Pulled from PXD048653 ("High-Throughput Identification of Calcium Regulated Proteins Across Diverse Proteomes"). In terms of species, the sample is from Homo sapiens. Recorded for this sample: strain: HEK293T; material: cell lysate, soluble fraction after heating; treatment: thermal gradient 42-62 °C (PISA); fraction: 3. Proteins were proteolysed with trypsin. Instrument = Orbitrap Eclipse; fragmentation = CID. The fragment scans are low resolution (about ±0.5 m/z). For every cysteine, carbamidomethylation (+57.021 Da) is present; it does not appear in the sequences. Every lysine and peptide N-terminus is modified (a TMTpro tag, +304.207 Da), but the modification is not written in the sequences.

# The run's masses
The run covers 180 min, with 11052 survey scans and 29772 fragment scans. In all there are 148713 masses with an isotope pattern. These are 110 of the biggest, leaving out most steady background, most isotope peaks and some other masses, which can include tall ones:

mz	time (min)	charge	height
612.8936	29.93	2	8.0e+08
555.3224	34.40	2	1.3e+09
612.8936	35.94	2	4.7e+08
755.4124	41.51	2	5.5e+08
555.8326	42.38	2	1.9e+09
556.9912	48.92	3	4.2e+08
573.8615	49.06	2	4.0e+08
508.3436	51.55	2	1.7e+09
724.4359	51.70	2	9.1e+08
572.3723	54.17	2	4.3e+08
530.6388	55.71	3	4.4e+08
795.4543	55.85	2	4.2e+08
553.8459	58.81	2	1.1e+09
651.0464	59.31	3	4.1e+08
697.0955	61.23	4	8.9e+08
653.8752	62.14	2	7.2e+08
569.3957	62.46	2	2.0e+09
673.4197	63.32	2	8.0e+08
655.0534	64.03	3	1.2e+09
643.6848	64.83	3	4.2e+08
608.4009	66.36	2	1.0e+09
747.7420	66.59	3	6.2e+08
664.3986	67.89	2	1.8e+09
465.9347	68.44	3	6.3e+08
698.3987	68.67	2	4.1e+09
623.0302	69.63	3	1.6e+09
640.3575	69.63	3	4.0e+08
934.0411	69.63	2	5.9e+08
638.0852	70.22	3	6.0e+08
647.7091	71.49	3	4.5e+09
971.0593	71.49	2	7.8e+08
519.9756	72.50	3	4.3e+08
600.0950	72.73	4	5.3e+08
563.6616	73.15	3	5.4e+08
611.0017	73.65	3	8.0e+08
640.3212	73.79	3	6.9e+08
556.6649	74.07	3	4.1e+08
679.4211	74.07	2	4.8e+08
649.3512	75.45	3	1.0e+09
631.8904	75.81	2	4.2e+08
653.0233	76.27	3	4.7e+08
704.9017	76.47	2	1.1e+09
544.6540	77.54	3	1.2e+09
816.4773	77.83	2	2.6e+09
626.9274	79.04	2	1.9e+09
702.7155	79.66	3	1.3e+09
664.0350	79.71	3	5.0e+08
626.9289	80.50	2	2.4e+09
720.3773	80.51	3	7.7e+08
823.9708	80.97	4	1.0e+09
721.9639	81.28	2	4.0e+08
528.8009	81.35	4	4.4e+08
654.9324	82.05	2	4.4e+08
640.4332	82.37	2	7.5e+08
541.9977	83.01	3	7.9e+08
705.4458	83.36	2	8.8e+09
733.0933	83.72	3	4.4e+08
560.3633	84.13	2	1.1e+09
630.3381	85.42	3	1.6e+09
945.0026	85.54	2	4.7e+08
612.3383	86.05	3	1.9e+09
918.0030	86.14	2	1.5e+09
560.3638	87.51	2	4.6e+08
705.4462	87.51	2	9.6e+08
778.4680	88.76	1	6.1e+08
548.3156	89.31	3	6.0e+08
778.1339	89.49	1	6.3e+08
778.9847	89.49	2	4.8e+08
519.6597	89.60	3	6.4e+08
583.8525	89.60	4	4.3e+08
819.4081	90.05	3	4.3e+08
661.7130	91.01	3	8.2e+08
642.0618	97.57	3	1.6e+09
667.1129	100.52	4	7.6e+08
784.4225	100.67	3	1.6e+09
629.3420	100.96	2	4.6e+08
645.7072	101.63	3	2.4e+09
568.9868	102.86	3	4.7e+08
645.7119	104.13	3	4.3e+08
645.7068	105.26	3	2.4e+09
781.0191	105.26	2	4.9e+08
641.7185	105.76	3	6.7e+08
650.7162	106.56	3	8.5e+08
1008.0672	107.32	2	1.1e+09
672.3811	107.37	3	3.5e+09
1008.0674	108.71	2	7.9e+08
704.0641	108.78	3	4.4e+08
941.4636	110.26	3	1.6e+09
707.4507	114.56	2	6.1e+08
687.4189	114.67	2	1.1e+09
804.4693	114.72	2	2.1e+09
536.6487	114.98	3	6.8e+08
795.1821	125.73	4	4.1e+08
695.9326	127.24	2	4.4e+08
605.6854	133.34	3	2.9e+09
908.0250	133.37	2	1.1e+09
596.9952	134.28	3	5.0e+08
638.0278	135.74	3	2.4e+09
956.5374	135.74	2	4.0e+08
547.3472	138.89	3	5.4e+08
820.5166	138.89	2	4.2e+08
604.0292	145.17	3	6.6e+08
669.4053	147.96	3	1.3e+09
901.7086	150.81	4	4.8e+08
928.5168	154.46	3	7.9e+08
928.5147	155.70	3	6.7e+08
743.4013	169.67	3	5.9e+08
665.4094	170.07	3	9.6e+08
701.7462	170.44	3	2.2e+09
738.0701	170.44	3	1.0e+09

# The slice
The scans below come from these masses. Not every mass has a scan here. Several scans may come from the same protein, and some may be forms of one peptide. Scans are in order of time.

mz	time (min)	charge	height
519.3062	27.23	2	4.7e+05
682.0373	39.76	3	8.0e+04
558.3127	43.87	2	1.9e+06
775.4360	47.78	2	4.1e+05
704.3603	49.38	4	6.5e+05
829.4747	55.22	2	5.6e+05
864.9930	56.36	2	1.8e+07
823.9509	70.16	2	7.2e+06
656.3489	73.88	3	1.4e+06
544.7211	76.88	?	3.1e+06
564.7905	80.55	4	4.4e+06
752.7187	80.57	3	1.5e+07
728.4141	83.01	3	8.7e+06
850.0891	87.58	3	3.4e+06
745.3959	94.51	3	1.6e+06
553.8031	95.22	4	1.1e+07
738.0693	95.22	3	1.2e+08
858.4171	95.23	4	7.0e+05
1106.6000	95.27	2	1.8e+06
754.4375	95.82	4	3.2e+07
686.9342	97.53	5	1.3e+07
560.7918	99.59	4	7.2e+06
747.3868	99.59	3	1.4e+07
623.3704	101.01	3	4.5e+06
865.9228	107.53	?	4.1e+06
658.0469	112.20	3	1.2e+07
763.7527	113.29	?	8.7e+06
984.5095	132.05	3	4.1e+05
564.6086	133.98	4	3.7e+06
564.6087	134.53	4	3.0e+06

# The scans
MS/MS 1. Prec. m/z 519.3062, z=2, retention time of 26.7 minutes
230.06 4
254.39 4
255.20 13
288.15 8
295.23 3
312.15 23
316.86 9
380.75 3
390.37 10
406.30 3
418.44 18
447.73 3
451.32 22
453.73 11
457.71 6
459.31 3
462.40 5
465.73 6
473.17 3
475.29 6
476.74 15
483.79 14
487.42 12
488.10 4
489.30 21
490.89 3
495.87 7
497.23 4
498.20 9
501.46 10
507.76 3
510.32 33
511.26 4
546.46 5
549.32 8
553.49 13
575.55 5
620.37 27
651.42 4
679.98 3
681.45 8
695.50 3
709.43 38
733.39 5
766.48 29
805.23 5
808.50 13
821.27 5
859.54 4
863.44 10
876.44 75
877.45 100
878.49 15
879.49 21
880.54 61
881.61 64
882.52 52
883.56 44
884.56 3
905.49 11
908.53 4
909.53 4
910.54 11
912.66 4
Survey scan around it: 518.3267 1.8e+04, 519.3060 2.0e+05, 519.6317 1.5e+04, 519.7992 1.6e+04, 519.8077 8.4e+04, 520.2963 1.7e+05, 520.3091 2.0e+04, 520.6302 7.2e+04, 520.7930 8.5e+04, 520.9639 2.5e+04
Match: LAGYGPR
Conf.: firm
Protein: Calmodulin-regulated spectrin-associated protein 3 (CAMSAP3, Q9P1Y5)
Annotation: 255.20 -> y2-17, 312.15 -> y3-17, 390.37 -> a1, 418.44 -> b1, 475.29 -> y4-17, 489.30 -> b2, 510.32 -> p-18^2, 546.46 -> b3, 549.32 -> y5, 620.37 -> y6, 681.45 -> a4, 709.43 -> b4, 766.48 -> b5, 863.44 -> b6

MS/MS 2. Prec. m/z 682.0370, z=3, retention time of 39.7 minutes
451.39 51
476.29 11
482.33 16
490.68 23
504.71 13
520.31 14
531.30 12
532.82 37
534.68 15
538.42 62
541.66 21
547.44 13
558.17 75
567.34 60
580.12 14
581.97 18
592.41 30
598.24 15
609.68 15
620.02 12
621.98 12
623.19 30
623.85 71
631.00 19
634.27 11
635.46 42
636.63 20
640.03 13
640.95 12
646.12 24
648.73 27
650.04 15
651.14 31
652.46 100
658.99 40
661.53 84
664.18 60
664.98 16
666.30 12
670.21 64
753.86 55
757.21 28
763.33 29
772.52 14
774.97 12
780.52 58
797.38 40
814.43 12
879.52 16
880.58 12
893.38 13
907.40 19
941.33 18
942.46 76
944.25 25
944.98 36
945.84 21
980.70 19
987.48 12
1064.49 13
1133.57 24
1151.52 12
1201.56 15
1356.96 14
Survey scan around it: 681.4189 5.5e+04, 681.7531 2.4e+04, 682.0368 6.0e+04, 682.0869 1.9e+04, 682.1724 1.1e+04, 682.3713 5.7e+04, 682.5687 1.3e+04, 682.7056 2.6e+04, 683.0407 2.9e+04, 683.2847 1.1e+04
Match: SQPNTMTSLQNSK
Conf.: firm
Protein: ATPase family AAA domain-containing protein 5 (ATAD5, Q96QE3)
Annotation: 451.39 -> y1, 520.31 -> b2, 532.82 -> b7^2, 538.42 -> y2, 541.66 -> y7^2, 567.34 -> b8-18^2, 623.85 -> b9-18^2, 652.46 -> y3, 753.86 -> b11^2, 763.33 -> y11^2 or y4-17, 780.52 -> y4, 797.38 -> b12^2, 814.43 -> b5-18, 980.70 -> y6, 1064.49 -> b7, 1133.57 -> b8-18, 1151.52 -> b8

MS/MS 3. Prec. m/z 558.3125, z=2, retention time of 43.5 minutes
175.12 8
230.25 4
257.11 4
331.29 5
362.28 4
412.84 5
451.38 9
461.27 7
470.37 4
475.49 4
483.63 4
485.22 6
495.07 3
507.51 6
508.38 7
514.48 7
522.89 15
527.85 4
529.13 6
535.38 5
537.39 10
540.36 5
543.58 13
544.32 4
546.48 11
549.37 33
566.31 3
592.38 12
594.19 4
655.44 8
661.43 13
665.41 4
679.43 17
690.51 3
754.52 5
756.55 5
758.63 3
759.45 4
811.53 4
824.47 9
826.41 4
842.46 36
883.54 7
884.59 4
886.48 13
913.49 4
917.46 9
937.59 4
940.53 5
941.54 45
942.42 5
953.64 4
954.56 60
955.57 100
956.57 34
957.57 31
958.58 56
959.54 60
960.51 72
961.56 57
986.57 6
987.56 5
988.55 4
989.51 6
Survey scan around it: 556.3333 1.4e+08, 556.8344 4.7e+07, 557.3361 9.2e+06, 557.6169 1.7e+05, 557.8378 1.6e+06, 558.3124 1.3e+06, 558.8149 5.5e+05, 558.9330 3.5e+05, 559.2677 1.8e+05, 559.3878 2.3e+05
Match: GVMSYVR
Conf.: firm
Protein: Interferon regulatory factor 3 (IRF3, Q14653)
Annotation: 175.12 -> y1, 257.11 -> y2-17, 362.28 -> b1, 461.27 -> b2, 549.37 -> p-18^2, 592.38 -> b3, 655.44 -> y5, 661.43 -> b4-18, 679.43 -> b4, 754.52 -> y6, 824.47 -> b5-18, 842.46 -> b5, 941.54 -> b6, 942.42 -> b6+i

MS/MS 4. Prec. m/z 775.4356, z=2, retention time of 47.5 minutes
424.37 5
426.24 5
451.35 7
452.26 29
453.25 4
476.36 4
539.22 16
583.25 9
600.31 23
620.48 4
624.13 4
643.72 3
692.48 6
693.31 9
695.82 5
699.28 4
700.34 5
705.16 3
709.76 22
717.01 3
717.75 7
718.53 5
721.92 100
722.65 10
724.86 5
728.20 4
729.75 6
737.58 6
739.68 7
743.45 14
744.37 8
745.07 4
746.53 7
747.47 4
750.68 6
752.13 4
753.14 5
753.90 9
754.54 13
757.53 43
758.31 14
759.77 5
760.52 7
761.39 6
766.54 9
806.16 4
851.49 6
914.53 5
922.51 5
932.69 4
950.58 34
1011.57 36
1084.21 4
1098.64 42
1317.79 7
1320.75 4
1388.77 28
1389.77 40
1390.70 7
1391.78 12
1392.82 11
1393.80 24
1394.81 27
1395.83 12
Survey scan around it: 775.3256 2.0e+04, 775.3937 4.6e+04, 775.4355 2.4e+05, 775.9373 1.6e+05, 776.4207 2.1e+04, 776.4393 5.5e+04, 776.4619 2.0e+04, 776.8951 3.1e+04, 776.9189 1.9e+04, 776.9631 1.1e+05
Match: FSPSQVPVQTR
Conf.: firm
Protein: Calmodulin-regulated spectrin-associated protein 3 (CAMSAP3, Q9P1Y5)
Annotation: 424.37 -> a1, 452.26 -> b1, 453.25 -> b1+i, 539.22 -> b2, 583.25 -> y5-17, 600.31 -> y5, 766.54 -> p-18^2, 851.49 -> b5, 914.53 -> y8, 922.51 -> a6, 950.58 -> b6, 1011.57 -> y9, 1098.64 -> y10

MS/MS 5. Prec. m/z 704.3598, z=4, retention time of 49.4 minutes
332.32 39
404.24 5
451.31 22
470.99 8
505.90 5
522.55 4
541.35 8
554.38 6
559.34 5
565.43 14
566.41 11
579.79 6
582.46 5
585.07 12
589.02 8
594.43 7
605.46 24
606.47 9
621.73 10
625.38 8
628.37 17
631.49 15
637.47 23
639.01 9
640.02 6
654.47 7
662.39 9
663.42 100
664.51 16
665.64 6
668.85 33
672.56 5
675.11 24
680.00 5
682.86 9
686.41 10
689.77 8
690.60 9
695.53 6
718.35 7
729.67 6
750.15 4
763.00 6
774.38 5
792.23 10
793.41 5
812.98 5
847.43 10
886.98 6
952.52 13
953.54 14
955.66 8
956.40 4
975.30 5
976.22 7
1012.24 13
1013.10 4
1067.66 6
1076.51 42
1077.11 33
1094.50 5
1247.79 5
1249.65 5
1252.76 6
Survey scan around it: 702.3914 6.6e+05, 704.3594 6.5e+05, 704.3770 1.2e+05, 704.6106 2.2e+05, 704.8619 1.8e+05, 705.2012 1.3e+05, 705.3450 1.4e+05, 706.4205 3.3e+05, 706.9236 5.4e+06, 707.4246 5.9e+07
Match: VHSPSGAVEECHVSELEPDK
Conf.: firm
Protein: Filamin-B (FLNB, O75369)
Annotation: 332.32 -> y3^2, 404.24 -> b1, 451.31 -> y1, 470.99 -> b7^2, 541.35 -> b2, 565.43 -> b13^3, 585.07 -> b9^2, 628.37 -> b3, 637.47 -> b15^3, 663.42 -> y3, 664.51 -> y3+i, 675.11 -> b16^3, 774.38 -> y4-18, 847.43 -> b13^2, 955.66 -> b15^2, 1012.24 -> b16^2, 1076.51 -> b17^2

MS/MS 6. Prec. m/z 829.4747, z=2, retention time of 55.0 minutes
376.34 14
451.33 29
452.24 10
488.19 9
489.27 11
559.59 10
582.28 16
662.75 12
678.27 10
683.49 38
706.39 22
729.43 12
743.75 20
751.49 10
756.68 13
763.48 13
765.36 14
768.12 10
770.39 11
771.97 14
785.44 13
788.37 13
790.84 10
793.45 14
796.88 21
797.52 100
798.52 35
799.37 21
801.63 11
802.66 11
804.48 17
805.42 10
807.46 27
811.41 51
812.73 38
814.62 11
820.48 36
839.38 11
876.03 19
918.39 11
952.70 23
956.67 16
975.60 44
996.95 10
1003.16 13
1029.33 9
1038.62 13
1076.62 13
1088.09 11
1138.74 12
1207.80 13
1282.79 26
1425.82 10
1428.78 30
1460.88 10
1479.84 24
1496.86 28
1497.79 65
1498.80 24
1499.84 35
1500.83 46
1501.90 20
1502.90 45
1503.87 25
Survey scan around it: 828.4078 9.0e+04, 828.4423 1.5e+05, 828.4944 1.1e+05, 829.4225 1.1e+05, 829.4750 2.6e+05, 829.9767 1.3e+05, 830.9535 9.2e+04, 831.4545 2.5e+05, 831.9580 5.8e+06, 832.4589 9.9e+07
Match: AGSGELGVTMK
Conf.: firm
Protein: Filamin-B (FLNB, O75369)
Annotation: 376.34 -> b1, 451.33 -> y1, 452.24 -> y1+i, 582.28 -> y2, 683.49 -> y3, 706.39 -> b5, 820.48 -> p-18^2, 952.70 -> y6, 975.60 -> b8, 1076.62 -> b9, 1138.74 -> y8, 1207.80 -> b10 or y9-18, 1282.79 -> y10

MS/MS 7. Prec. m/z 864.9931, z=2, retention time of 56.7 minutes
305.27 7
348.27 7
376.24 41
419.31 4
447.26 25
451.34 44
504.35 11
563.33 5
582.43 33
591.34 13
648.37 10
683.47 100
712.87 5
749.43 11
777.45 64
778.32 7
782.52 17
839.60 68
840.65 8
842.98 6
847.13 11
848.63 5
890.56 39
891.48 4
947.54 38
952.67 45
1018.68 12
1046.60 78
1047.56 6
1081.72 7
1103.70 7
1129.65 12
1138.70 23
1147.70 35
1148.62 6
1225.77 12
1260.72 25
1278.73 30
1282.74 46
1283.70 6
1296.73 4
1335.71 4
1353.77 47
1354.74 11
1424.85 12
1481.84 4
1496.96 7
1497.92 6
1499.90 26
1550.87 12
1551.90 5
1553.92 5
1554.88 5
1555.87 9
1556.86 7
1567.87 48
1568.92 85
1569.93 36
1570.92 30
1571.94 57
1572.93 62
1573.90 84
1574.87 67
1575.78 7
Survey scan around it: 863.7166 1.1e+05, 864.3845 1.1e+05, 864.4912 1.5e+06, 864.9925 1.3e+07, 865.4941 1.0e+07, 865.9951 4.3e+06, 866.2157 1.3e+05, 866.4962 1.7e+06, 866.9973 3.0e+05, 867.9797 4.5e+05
Against scan 6, this peptide measures about 71.04 Da heavier. Recurring here: that scan's b1, y1, y2, y3, y6, y8 and y10. Moved by the same mass: scan 6's b5 to 777.45 (b6 here), b8 to 1046.60 (b9 here), b9 to 1147.70 (b10 here).
Match: AAGSGELGVTMK
Conf.: firm
Protein: Filamin-B (FLNB, O75369)
Annotation: 348.27 -> a1, 376.24 -> b1, 419.31 -> a2, 447.26 -> b2, 451.34 -> y1, 504.35 -> b3, 563.33 -> a4, 582.43 -> y2, 591.34 -> b4, 648.37 -> b5, 683.47 -> y3, 749.43 -> a6, 777.45 -> b6, 778.32 -> b6+i, 782.52 -> y4, 839.60 -> y5, 840.65 -> y5+i, 890.56 -> b7, 891.48 -> b7+i, 947.54 -> b8, 952.67 -> y6, 1018.68 -> a9, 1046.60 -> b9, 1047.56 -> b9+i, 1081.72 -> y7, 1129.65 -> b10-18, 1138.70 -> y8, 1147.70 -> b10, 1148.62 -> b10+i, 1225.77 -> y9, 1260.72 -> b11-18, 1278.73 -> b11, 1282.74 -> y10, 1283.70 -> y10+i, 1335.71 -> y11-18, 1353.77 -> y11, 1354.74 -> y11+i

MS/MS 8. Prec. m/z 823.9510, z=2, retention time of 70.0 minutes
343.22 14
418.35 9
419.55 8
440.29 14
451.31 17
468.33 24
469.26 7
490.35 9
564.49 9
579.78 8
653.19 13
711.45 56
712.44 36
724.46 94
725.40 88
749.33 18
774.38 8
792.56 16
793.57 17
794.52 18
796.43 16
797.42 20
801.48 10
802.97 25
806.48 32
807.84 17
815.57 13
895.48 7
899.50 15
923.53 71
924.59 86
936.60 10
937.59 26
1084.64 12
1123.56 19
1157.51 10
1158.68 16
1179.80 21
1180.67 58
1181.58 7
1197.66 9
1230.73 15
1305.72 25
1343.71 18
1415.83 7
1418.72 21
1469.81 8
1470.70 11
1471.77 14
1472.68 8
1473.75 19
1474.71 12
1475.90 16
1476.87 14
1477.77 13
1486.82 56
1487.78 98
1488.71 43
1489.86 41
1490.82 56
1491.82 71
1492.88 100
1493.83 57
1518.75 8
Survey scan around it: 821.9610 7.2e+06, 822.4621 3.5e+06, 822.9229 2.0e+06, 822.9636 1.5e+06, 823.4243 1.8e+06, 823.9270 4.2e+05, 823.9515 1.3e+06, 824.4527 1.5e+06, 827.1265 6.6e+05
Match: YGGELVPHFPAR
Conf.: firm
Protein: Filamin-B (FLNB, O75369)
Annotation: 343.22 -> y3, 440.29 -> a1, 468.33 -> b1, 469.26 -> b1+i, 490.35 -> y4, 564.49 -> b3-18, 711.45 -> b4, 724.46 -> y6, 796.43 -> a5, 806.48 -> b5-18, 895.48 -> a6, 923.53 -> b6, 936.60 -> y8, 1179.80 -> y11

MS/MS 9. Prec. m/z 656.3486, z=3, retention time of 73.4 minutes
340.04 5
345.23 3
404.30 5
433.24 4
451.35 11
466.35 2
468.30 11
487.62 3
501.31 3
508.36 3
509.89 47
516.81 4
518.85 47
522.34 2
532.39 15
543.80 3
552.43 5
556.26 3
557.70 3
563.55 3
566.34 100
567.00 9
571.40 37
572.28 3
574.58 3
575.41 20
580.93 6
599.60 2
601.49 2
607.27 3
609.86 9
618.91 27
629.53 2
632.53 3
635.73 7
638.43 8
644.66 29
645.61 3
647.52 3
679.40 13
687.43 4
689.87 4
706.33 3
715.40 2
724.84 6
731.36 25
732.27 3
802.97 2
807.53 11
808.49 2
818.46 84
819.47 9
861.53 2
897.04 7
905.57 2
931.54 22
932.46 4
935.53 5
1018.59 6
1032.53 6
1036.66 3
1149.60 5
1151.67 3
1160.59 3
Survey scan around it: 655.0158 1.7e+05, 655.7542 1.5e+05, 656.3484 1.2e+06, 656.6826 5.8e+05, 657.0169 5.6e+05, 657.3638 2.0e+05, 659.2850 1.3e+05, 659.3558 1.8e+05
Match: QVFQQTISCPEGLR
Conf.: firm
Protein: Interferon regulatory factor 3 (IRF3, Q14653)
Annotation: 345.23 -> y3, 433.24 -> b1, 466.35 -> y8^2, 468.30 -> b5^2, 516.81 -> y9^2, 518.85 -> b6^2, 532.39 -> b2, 566.34 -> b7-18^2, 571.40 -> y5, 572.28 -> y5+i, 575.41 -> b7^2, 580.93 -> y10^2, 609.86 -> b8-18^2, 618.91 -> b8^2, 644.66 -> y11^2, 679.40 -> b3, 731.36 -> y6, 732.27 -> y6+i, 807.53 -> b4, 808.49 -> b4+i, 818.46 -> y7, 819.47 -> y7+i, 897.04 -> b13^2, 931.54 -> y8, 932.46 -> y8+i, 935.53 -> b5, 1018.59 -> b6-18, 1032.53 -> y9, 1036.66 -> b6, 1160.59 -> y10

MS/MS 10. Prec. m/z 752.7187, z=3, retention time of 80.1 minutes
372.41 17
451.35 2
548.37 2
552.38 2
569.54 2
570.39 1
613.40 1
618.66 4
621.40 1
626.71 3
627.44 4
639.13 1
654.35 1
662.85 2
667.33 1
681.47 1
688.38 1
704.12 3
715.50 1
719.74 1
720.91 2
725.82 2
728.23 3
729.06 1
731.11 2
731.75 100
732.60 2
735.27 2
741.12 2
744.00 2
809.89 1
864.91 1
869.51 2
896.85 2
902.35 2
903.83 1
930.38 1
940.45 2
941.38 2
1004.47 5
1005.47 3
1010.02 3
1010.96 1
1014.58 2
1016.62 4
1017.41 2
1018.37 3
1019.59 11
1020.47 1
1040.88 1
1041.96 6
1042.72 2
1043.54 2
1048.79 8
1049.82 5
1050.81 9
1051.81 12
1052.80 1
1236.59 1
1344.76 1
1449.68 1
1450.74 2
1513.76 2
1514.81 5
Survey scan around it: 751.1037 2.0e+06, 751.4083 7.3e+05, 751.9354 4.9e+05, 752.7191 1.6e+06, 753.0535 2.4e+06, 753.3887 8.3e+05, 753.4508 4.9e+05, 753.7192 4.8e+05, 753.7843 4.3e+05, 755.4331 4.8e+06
Match: CSSFM[Oxidation]APPVTDLGELRR
Conf.: good
Protein: Oxygen-dependent coproporphyrinogen-III oxidase, mitochondrial (CPOX, P36551)
Annotation: 372.41 -> y6^2, 626.71 -> y11^2, 1004.47 -> b6, 1005.47 -> b6+i

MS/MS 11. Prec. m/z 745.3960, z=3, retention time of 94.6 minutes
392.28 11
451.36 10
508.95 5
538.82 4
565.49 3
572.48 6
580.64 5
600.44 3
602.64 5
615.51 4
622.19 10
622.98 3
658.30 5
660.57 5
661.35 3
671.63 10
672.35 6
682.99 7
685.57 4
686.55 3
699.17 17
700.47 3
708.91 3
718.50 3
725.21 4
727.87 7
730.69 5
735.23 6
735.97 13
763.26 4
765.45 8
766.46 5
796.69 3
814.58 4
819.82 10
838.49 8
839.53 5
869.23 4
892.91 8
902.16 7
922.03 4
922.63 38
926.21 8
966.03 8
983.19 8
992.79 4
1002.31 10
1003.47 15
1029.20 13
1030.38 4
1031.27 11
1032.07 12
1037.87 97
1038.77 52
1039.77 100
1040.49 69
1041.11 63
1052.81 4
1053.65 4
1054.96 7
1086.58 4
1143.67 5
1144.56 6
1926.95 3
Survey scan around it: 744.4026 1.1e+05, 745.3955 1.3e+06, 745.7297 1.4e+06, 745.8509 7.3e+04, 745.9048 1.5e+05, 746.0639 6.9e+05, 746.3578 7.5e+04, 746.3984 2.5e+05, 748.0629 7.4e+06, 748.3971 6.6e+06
Match: SPFEVQVGPEAGMQK + a sodium ion in place of a proton (+21.982 Da) (site open)
Conf.: tentative
Protein: Filamin-B (FLNB, O75369), if the peptide is right
Annotation: 392.28 -> b1, 451.36 -> y1, 572.48 -> y8^2, 622.19 -> y9^2, 699.17 -> b10^2, 765.45 -> b4, 766.46 -> b4+i, 819.82 -> b13-18^2 or b13-17^2, 838.49 -> y5, 839.53 -> y5+i, 892.91 -> b14^2, 922.03 -> y14^2, 1086.58 -> y7, 1143.67 -> y8

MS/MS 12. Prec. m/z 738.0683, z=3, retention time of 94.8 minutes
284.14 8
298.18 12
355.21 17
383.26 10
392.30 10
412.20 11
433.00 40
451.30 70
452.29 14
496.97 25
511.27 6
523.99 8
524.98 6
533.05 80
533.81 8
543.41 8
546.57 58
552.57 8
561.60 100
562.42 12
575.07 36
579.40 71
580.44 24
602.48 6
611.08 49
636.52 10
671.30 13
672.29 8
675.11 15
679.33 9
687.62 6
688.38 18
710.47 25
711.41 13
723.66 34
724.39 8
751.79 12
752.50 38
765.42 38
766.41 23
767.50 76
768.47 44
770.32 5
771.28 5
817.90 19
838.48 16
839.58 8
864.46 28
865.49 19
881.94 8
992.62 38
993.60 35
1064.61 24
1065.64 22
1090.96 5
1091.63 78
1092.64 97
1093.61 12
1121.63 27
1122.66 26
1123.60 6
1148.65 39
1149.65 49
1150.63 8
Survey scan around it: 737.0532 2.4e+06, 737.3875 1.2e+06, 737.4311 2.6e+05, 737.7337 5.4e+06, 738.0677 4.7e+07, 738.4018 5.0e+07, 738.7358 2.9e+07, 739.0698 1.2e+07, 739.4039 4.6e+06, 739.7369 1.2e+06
Match: SPFEVQVGPEAGMQK
Conf.: firm
Protein: Filamin-B (FLNB, O75369)
Annotation: 383.26 -> b4^2, 392.30 -> b1, 451.30 -> y1, 452.29 -> y1+i, 496.97 -> b6^2, 523.99 -> y7-18^2, 533.05 -> y7^2, 546.57 -> b7^2, 561.60 -> y8^2, 575.07 -> b8^2, 579.40 -> y2, 580.44 -> y2+i, 611.08 -> y9^2, 636.52 -> b3, 675.11 -> y10^2, 710.47 -> y3, 711.41 -> y3+i, 723.66 -> b11^2, 724.39 -> y11^2, 751.79 -> b12^2, 765.42 -> b4, 766.41 -> b4+i, 767.50 -> y4, 768.47 -> y4+i, 817.90 -> b13^2, 838.48 -> y5, 839.58 -> y5+i, 864.46 -> b5, 865.49 -> b5+i, 992.62 -> b6, 1064.61 -> y7, 1091.63 -> b7, 1121.63 -> y8, 1148.65 -> b8

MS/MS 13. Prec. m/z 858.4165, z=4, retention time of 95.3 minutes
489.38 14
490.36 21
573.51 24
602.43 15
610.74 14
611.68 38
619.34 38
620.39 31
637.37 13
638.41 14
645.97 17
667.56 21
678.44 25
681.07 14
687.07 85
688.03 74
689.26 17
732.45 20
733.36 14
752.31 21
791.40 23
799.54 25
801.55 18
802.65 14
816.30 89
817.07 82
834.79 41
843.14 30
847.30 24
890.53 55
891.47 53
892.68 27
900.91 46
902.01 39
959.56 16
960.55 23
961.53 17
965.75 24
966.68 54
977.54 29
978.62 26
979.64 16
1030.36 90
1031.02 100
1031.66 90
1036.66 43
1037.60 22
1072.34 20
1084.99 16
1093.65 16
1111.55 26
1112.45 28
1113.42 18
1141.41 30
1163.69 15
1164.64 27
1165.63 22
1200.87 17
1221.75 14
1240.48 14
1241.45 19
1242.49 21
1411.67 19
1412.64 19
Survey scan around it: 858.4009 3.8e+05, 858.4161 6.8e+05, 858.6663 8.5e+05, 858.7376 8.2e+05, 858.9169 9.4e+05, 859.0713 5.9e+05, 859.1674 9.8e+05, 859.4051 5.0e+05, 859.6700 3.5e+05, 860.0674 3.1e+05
Match: LQAALDDEEAGGRPAMEPGNGSLDLGGDSAGR
Conf.: good
Protein: Heterogeneous nuclear ribonucleoprotein U (HNRNPU, Q00839)
Annotation: 619.34 -> y7, 638.41 -> y14^2, 687.07 -> y15^2, 732.45 -> y8, 801.55 -> b5, 847.30 -> y9, 900.91 -> y19^2, 960.55 -> y10, 961.53 -> y10+i, 965.75 -> b16^2, 1030.36 -> b17^2, 1031.66 -> b7, 1200.87 -> y25^2

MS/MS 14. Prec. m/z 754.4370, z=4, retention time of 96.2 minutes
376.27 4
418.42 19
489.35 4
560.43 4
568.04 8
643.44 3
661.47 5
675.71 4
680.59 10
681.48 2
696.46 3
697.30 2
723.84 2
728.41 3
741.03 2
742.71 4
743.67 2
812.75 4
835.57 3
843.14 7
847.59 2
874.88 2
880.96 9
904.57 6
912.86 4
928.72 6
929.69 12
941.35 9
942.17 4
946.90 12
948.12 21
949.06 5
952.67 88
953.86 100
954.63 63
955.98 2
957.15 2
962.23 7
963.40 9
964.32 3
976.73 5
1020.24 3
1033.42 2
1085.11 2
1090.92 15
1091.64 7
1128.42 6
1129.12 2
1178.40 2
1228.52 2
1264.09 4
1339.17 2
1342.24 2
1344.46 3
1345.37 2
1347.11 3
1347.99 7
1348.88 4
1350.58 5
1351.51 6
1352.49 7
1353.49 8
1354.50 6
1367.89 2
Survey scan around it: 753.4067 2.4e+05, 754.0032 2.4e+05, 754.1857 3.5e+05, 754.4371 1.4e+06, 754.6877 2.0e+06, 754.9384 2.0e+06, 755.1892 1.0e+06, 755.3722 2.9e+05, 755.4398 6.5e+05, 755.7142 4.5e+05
Match: AIATVSENTKQEAIDEVKR
Conf.: firm
Protein: Rab GTPase-binding effector protein 1 (RABEP1, Q15276)
Annotation: 376.27 -> b1, 418.42 -> y4^2, 489.35 -> b2, 560.43 -> b3, 643.44 -> b4-18, 661.47 -> b4, 680.59 -> y12^3, 696.46 -> y9^2, 835.57 -> y4, 847.59 -> b6, 880.96 -> y18^3, 941.35 -> b12^2, 963.40 -> y11^2, 1020.24 -> y12^2, 1090.92 -> b15^2, 1128.42 -> y14^2

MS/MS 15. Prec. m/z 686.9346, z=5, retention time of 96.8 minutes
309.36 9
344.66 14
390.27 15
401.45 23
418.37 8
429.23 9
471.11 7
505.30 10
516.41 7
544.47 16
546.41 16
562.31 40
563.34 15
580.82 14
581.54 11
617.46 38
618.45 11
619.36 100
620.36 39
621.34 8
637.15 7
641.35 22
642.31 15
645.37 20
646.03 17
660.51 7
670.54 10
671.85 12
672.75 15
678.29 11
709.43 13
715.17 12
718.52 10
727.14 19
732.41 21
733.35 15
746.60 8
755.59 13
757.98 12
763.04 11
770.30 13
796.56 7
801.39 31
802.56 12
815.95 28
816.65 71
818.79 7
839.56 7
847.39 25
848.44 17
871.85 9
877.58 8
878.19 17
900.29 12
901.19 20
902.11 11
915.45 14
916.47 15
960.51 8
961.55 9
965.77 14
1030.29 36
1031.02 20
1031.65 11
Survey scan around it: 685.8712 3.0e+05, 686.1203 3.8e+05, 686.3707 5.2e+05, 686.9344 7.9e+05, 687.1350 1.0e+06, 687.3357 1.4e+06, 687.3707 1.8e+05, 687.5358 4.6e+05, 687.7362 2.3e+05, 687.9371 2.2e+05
The same neutral mass as scan 13, at another charge, but 2 min later. The peaks in common include that scan's b7, b16^2, b17^2, y7, y8, y9, y10 and y19^2.
Match: LQAALDDEEAGGRPAMEPGNGSLDLGGDSAGR
Conf.: firm
Protein: Heterogeneous nuclear ribonucleoprotein U (HNRNPU, Q00839)
Annotation: 390.27 -> y4, 418.37 -> b1, 505.30 -> y5, 516.41 -> b7^2, 546.41 -> b2, 562.31 -> y6, 563.34 -> y6+i, 617.46 -> b3, 618.45 -> b3+i, 619.36 -> y7, 620.36 -> y7+i, 660.51 -> a4, 732.41 -> y8, 815.95 -> b13^2, 847.39 -> y9, 848.44 -> y9+i, 901.19 -> y19^2, 960.51 -> y10, 965.77 -> b16^2, 1030.29 -> b17^2, 1031.65 -> b7

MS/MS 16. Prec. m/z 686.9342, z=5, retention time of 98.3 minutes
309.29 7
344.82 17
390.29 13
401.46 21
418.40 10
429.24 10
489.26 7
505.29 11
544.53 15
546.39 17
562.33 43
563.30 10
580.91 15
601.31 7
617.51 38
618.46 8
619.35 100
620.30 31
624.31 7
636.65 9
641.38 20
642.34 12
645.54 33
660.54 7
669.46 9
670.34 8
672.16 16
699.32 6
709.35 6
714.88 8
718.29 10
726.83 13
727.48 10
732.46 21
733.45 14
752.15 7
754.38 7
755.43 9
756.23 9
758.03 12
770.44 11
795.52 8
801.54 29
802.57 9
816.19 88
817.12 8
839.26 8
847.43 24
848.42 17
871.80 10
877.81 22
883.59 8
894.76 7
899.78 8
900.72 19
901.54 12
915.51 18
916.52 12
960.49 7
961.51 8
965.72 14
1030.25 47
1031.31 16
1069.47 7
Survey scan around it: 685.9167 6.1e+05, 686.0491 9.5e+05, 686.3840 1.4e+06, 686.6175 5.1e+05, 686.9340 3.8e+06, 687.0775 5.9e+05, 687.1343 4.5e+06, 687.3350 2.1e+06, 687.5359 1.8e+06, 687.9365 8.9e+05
The same precursor as scan 15, but 2 min later. Recurring here: scan 15's b17^2, y4, y5, y6, y7, y8, y9 and y10.
Match: LQAALDDEEAGGRPAMEPGNGSLDLGGDSAGR
Conf.: firm
Protein: Heterogeneous nuclear ribonucleoprotein U (HNRNPU, Q00839)
Annotation: 309.29 -> b3^2, 390.29 -> y4, 418.40 -> b1, 505.29 -> y5, 546.39 -> b2, 562.33 -> y6, 563.30 -> y6+i, 601.31 -> y7-18, 617.51 -> b3, 618.46 -> b3+i, 619.35 -> y7, 620.30 -> y7+i, 645.54 -> b9^2, 660.54 -> a4, 732.46 -> y8, 758.03 -> y24^3, 801.54 -> b5, 802.57 -> b5+i, 816.19 -> b13^2, 847.43 -> y9, 848.42 -> y9+i, 960.49 -> y10, 965.72 -> b16^2, 1030.25 -> b17^2

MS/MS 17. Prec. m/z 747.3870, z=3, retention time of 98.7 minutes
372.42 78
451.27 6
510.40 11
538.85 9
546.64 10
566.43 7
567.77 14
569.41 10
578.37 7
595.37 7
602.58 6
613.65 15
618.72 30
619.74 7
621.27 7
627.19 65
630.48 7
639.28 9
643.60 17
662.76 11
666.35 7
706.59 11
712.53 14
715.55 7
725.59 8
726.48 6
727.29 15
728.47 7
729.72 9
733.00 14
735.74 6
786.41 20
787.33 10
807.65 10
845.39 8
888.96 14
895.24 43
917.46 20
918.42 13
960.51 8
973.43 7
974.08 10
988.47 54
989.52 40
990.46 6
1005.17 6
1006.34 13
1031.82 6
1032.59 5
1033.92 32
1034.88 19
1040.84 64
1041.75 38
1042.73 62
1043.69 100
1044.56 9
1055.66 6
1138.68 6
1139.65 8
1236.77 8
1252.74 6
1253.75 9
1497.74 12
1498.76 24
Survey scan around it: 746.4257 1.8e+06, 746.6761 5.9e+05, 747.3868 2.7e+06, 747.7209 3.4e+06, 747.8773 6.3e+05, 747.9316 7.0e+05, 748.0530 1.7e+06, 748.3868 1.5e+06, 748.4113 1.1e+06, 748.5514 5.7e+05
Against scan 10, the neutral mass is about 16.00 Da lighter. Shared peaks include scan 10's y6^2 and y11^2. Moved by the same mass: scan 10's b6 to 988.47.
Match: CSSFMAPPVTDLGELRR
Conf.: firm
Protein: Oxygen-dependent coproporphyrinogen-III oxidase, mitochondrial (CPOX, P36551)
Annotation: 372.42 -> y6^2, 569.41 -> y10-18^2, 578.37 -> y10^2, 621.27 -> b3-18, 627.19 -> y11^2, 630.48 -> y5, 639.28 -> b3, 662.76 -> y12^2, 725.59 -> y6-18, 786.41 -> b4, 787.33 -> b4+i, 845.39 -> y15^2, 917.46 -> b5, 918.42 -> b5+i, 960.51 -> a6, 988.47 -> b6, 989.52 -> b6+i, 1033.92 -> b16^2, 1138.68 -> y10-17, 1252.74 -> y11, 1497.74 -> b11

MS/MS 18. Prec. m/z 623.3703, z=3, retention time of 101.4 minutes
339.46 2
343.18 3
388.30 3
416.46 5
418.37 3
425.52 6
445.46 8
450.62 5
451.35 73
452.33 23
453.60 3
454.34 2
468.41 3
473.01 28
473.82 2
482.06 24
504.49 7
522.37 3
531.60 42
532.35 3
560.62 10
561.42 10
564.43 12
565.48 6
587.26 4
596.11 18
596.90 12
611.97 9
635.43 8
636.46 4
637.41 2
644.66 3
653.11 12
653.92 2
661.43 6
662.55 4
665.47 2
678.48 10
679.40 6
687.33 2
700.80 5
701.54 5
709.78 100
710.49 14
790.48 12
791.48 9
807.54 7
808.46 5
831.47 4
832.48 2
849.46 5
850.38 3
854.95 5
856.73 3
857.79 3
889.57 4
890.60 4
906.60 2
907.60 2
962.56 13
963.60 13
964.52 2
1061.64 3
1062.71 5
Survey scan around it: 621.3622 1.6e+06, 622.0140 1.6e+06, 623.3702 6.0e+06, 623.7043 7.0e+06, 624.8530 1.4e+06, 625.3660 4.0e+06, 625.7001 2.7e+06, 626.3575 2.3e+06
Match: ITENSIVENLK
Conf.: firm
Protein: Unconventional myosin-Ie (MYO1E, Q12965)
Annotation: 418.37 -> b1, 451.35 -> y1, 452.33 -> y1+i, 473.01 -> b6-18^2, 482.06 -> b6^2, 531.60 -> b7^2, 564.43 -> y2, 565.48 -> y2+i, 596.11 -> b8^2, 653.11 -> b9^2, 661.43 -> y3-17, 678.48 -> y3, 679.40 -> y3+i, 709.78 -> b10^2, 790.48 -> y4-17, 807.54 -> y4, 808.46 -> y4+i, 831.47 -> b5-18, 849.46 -> b5, 850.38 -> b5+i, 906.60 -> y5, 962.56 -> b6, 1061.64 -> b7

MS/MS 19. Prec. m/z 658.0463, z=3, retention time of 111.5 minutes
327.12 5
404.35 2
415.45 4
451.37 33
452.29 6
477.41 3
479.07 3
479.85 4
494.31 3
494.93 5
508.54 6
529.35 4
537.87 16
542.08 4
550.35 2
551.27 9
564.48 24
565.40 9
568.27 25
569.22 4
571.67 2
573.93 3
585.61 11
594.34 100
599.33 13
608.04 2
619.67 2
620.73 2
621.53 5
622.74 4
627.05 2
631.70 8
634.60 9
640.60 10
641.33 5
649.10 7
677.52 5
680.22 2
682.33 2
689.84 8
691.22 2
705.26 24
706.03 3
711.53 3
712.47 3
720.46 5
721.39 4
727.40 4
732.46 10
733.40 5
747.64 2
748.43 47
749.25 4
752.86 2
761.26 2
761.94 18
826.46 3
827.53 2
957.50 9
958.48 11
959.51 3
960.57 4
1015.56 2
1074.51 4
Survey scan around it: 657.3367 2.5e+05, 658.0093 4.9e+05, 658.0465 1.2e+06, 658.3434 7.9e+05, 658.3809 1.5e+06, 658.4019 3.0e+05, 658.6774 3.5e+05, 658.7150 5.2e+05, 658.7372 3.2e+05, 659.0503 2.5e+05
Match: VSQTPESLDFLK
Conf.: good
Protein: Unconventional myosin-Ie (MYO1E, Q12965)
Annotation: 404.35 -> b1, 451.37 -> y1, 452.29 -> y1+i, 564.48 -> y2, 565.40 -> y2+i, 573.93 -> b8^2, 627.05 -> y8^2, 631.70 -> b9^2, 677.52 -> y9^2, 705.26 -> b10^2, 711.53 -> y3, 720.46 -> b4, 732.46 -> y10-18^2, 826.46 -> y4

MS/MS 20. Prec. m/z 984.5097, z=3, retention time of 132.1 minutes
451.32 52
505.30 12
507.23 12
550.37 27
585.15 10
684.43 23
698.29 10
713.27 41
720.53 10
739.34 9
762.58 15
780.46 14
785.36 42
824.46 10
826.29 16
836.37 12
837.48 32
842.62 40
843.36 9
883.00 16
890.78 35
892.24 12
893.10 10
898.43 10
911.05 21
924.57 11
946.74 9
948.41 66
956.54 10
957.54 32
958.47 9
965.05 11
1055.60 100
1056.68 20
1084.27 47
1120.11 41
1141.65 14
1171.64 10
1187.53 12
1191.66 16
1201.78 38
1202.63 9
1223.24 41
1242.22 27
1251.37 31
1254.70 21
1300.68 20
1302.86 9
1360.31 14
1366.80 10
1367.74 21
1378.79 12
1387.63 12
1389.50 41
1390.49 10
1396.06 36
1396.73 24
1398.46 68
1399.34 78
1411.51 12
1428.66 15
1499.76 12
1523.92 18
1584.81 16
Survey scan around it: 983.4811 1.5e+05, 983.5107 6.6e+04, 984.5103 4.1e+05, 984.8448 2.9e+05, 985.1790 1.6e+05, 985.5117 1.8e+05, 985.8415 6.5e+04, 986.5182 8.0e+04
Match: SDYDREALLGVQEDVDEYVK
Conf.: firm
Protein: Reticulocalbin-2 (RCN2, Q14257)
Annotation: 451.32 -> y1, 507.23 -> b2, 550.37 -> y2, 684.43 -> b9^2, 713.27 -> b10^2 or y3, 762.58 -> b11^2, 785.36 -> b4, 824.46 -> y4-18, 842.62 -> y4, 890.78 -> b13^2, 948.41 -> b14^2, 957.54 -> y5, 958.47 -> y5+i, 1055.60 -> b16^2, 1084.27 -> y16^2, 1120.11 -> b17^2, 1141.65 -> b7 or y17^2, 1171.64 -> y7, 1201.78 -> b18^2, 1223.24 -> y18^2, 1242.22 -> b19-18^2, 1251.37 -> b19^2, 1254.70 -> b8, 1300.68 -> y8, 1367.74 -> b9, 1428.66 -> y9, 1523.92 -> b11, 1584.81 -> y11

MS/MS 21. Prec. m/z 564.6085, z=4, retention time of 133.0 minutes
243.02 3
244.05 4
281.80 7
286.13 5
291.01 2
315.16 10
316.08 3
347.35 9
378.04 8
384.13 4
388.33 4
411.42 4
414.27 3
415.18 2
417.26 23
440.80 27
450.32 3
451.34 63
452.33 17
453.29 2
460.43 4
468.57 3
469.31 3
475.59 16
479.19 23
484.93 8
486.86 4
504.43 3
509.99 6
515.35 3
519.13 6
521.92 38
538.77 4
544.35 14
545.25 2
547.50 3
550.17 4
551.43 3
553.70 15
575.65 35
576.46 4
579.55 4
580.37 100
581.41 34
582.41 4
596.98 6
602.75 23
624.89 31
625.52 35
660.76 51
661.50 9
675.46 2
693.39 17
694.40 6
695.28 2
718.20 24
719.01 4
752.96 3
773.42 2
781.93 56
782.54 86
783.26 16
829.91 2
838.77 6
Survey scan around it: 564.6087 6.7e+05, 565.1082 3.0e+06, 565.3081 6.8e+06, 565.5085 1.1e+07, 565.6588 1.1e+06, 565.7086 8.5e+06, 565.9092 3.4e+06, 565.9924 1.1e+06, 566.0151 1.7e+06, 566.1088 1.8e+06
Match: KLVSIVADQLEK
Conf.: firm
Protein: UDP-N-acetylglucosamine--peptide N-acetylglucosaminyltransferase 110 kDa subunit (OGT, O15294)
Annotation: 347.35 -> y3^2, 451.34 -> y1, 452.33 -> y1+i, 475.59 -> b3^2, 504.43 -> y6^2, 553.70 -> y7^2, 575.65 -> b5^2, 580.37 -> y2, 581.41 -> y2+i, 624.89 -> b6^2, 660.76 -> b7^2, 675.46 -> y3-18, 693.39 -> y3, 694.40 -> y3+i, 718.20 -> b8^2, 781.93 -> b9^2

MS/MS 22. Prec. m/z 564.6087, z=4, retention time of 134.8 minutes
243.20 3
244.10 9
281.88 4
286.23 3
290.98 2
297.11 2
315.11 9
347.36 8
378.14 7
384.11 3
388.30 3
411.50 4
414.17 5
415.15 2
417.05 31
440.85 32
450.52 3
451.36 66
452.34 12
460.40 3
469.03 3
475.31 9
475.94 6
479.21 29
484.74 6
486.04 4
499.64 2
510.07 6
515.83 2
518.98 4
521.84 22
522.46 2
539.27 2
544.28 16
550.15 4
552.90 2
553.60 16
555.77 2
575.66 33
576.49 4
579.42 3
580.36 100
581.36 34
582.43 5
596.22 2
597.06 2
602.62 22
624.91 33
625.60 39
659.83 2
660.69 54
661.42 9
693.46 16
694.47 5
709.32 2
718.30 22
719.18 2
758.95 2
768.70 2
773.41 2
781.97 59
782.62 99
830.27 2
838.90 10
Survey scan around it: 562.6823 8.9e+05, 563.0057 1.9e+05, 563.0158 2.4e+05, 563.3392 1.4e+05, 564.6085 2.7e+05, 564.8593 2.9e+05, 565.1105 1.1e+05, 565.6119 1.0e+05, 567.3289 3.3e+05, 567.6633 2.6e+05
The same precursor as scan 21, but 2 min later. The peaks in common include that scan's b6^2, b7^2, b8^2, b9^2, y1, y2, y3 and y7^2.
Match: KLVSIVADQLEK
Conf.: firm
Protein: UDP-N-acetylglucosamine--peptide N-acetylglucosaminyltransferase 110 kDa subunit (OGT, O15294)
Annotation: 451.36 -> y1, 452.34 -> y1+i, 475.31 -> b3^2, 553.60 -> y7^2, 575.66 -> b5^2, 580.36 -> y2, 581.36 -> y2+i, 624.91 -> b6^2, 660.69 -> b7^2, 693.46 -> y3, 694.47 -> y3+i, 718.30 -> b8^2, 781.97 -> b9^2, 838.90 -> b10^2

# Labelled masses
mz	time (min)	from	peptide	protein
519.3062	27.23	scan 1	LAGYGPR	CAMSAP3
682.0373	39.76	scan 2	SQPNTMTSLQNSK	ATAD5
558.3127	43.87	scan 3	GVMSYVR	IRF3
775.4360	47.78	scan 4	FSPSQVPVQTR	CAMSAP3
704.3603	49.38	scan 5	VHSPSGAVEECHVSELEPDK	FLNB
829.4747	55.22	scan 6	AGSGELGVTMK	FLNB
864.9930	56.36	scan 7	AAGSGELGVTMK	FLNB
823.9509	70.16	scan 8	YGGELVPHFPAR	FLNB
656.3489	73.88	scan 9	QVFQQTISCPEGLR	IRF3
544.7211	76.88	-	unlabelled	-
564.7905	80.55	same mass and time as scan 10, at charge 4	CSSFM[Oxidation]APPVTDLGELRR	CPOX
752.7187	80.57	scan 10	CSSFM[Oxidation]APPVTDLGELRR	CPOX
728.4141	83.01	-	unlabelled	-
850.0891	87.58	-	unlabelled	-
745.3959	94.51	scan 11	SPFEVQVGPEAGMQK, carrying a sodium ion in place of a proton (+21.982 Da) at an undetermined site (only a guess)	FLNB, if the peptide is right
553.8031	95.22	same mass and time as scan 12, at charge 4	SPFEVQVGPEAGMQK	FLNB
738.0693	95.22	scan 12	SPFEVQVGPEAGMQK	FLNB
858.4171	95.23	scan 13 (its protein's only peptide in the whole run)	LQAALDDEEAGGRPAMEPGNGSLDLGGDSAGR	HNRNPU (rests on one peptide)
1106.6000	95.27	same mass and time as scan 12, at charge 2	SPFEVQVGPEAGMQK	FLNB
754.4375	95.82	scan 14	AIATVSENTKQEAIDEVKR	RABEP1
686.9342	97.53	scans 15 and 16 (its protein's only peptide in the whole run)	LQAALDDEEAGGRPAMEPGNGSLDLGGDSAGR	HNRNPU (rests on one peptide)
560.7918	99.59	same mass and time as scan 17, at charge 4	CSSFMAPPVTDLGELRR	CPOX
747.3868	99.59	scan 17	CSSFMAPPVTDLGELRR	CPOX
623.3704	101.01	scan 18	ITENSIVENLK	MYO1E
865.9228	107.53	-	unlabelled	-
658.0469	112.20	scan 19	VSQTPESLDFLK	MYO1E
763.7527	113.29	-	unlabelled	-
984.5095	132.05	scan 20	SDYDREALLGVQEDVDEYVK	RCN2
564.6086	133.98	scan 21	KLVSIVADQLEK	OGT
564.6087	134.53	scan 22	KLVSIVADQLEK	OGT

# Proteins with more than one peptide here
- Scans 1 and 4: 2 peptides of Calmodulin-regulated spectrin-associated protein 3 (CAMSAP3, Q9P1Y5). These scans cover residues 813-823 and 1185-1191 of its 1249 residues.
- Scans 3 and 9: 2 peptides of Interferon regulatory factor 3 (IRF3, Q14653). These scans cover residues 214-227 and 256-262 of its 427 residues.
- Scans 5, 6, 7, 8 and 12: 5 peptides of Filamin-B (FLNB, O75369). These scans cover residues 481-492, 537-551, 1208-1219 and 2323-2342 of its 2602 residues. Scan 11 may belong here too.
- Scans 18 and 19: 2 peptides of Unconventional myosin-Ie (MYO1E, Q12965). These scans cover residues 30-40 and 1008-1019 of its 1108 residues.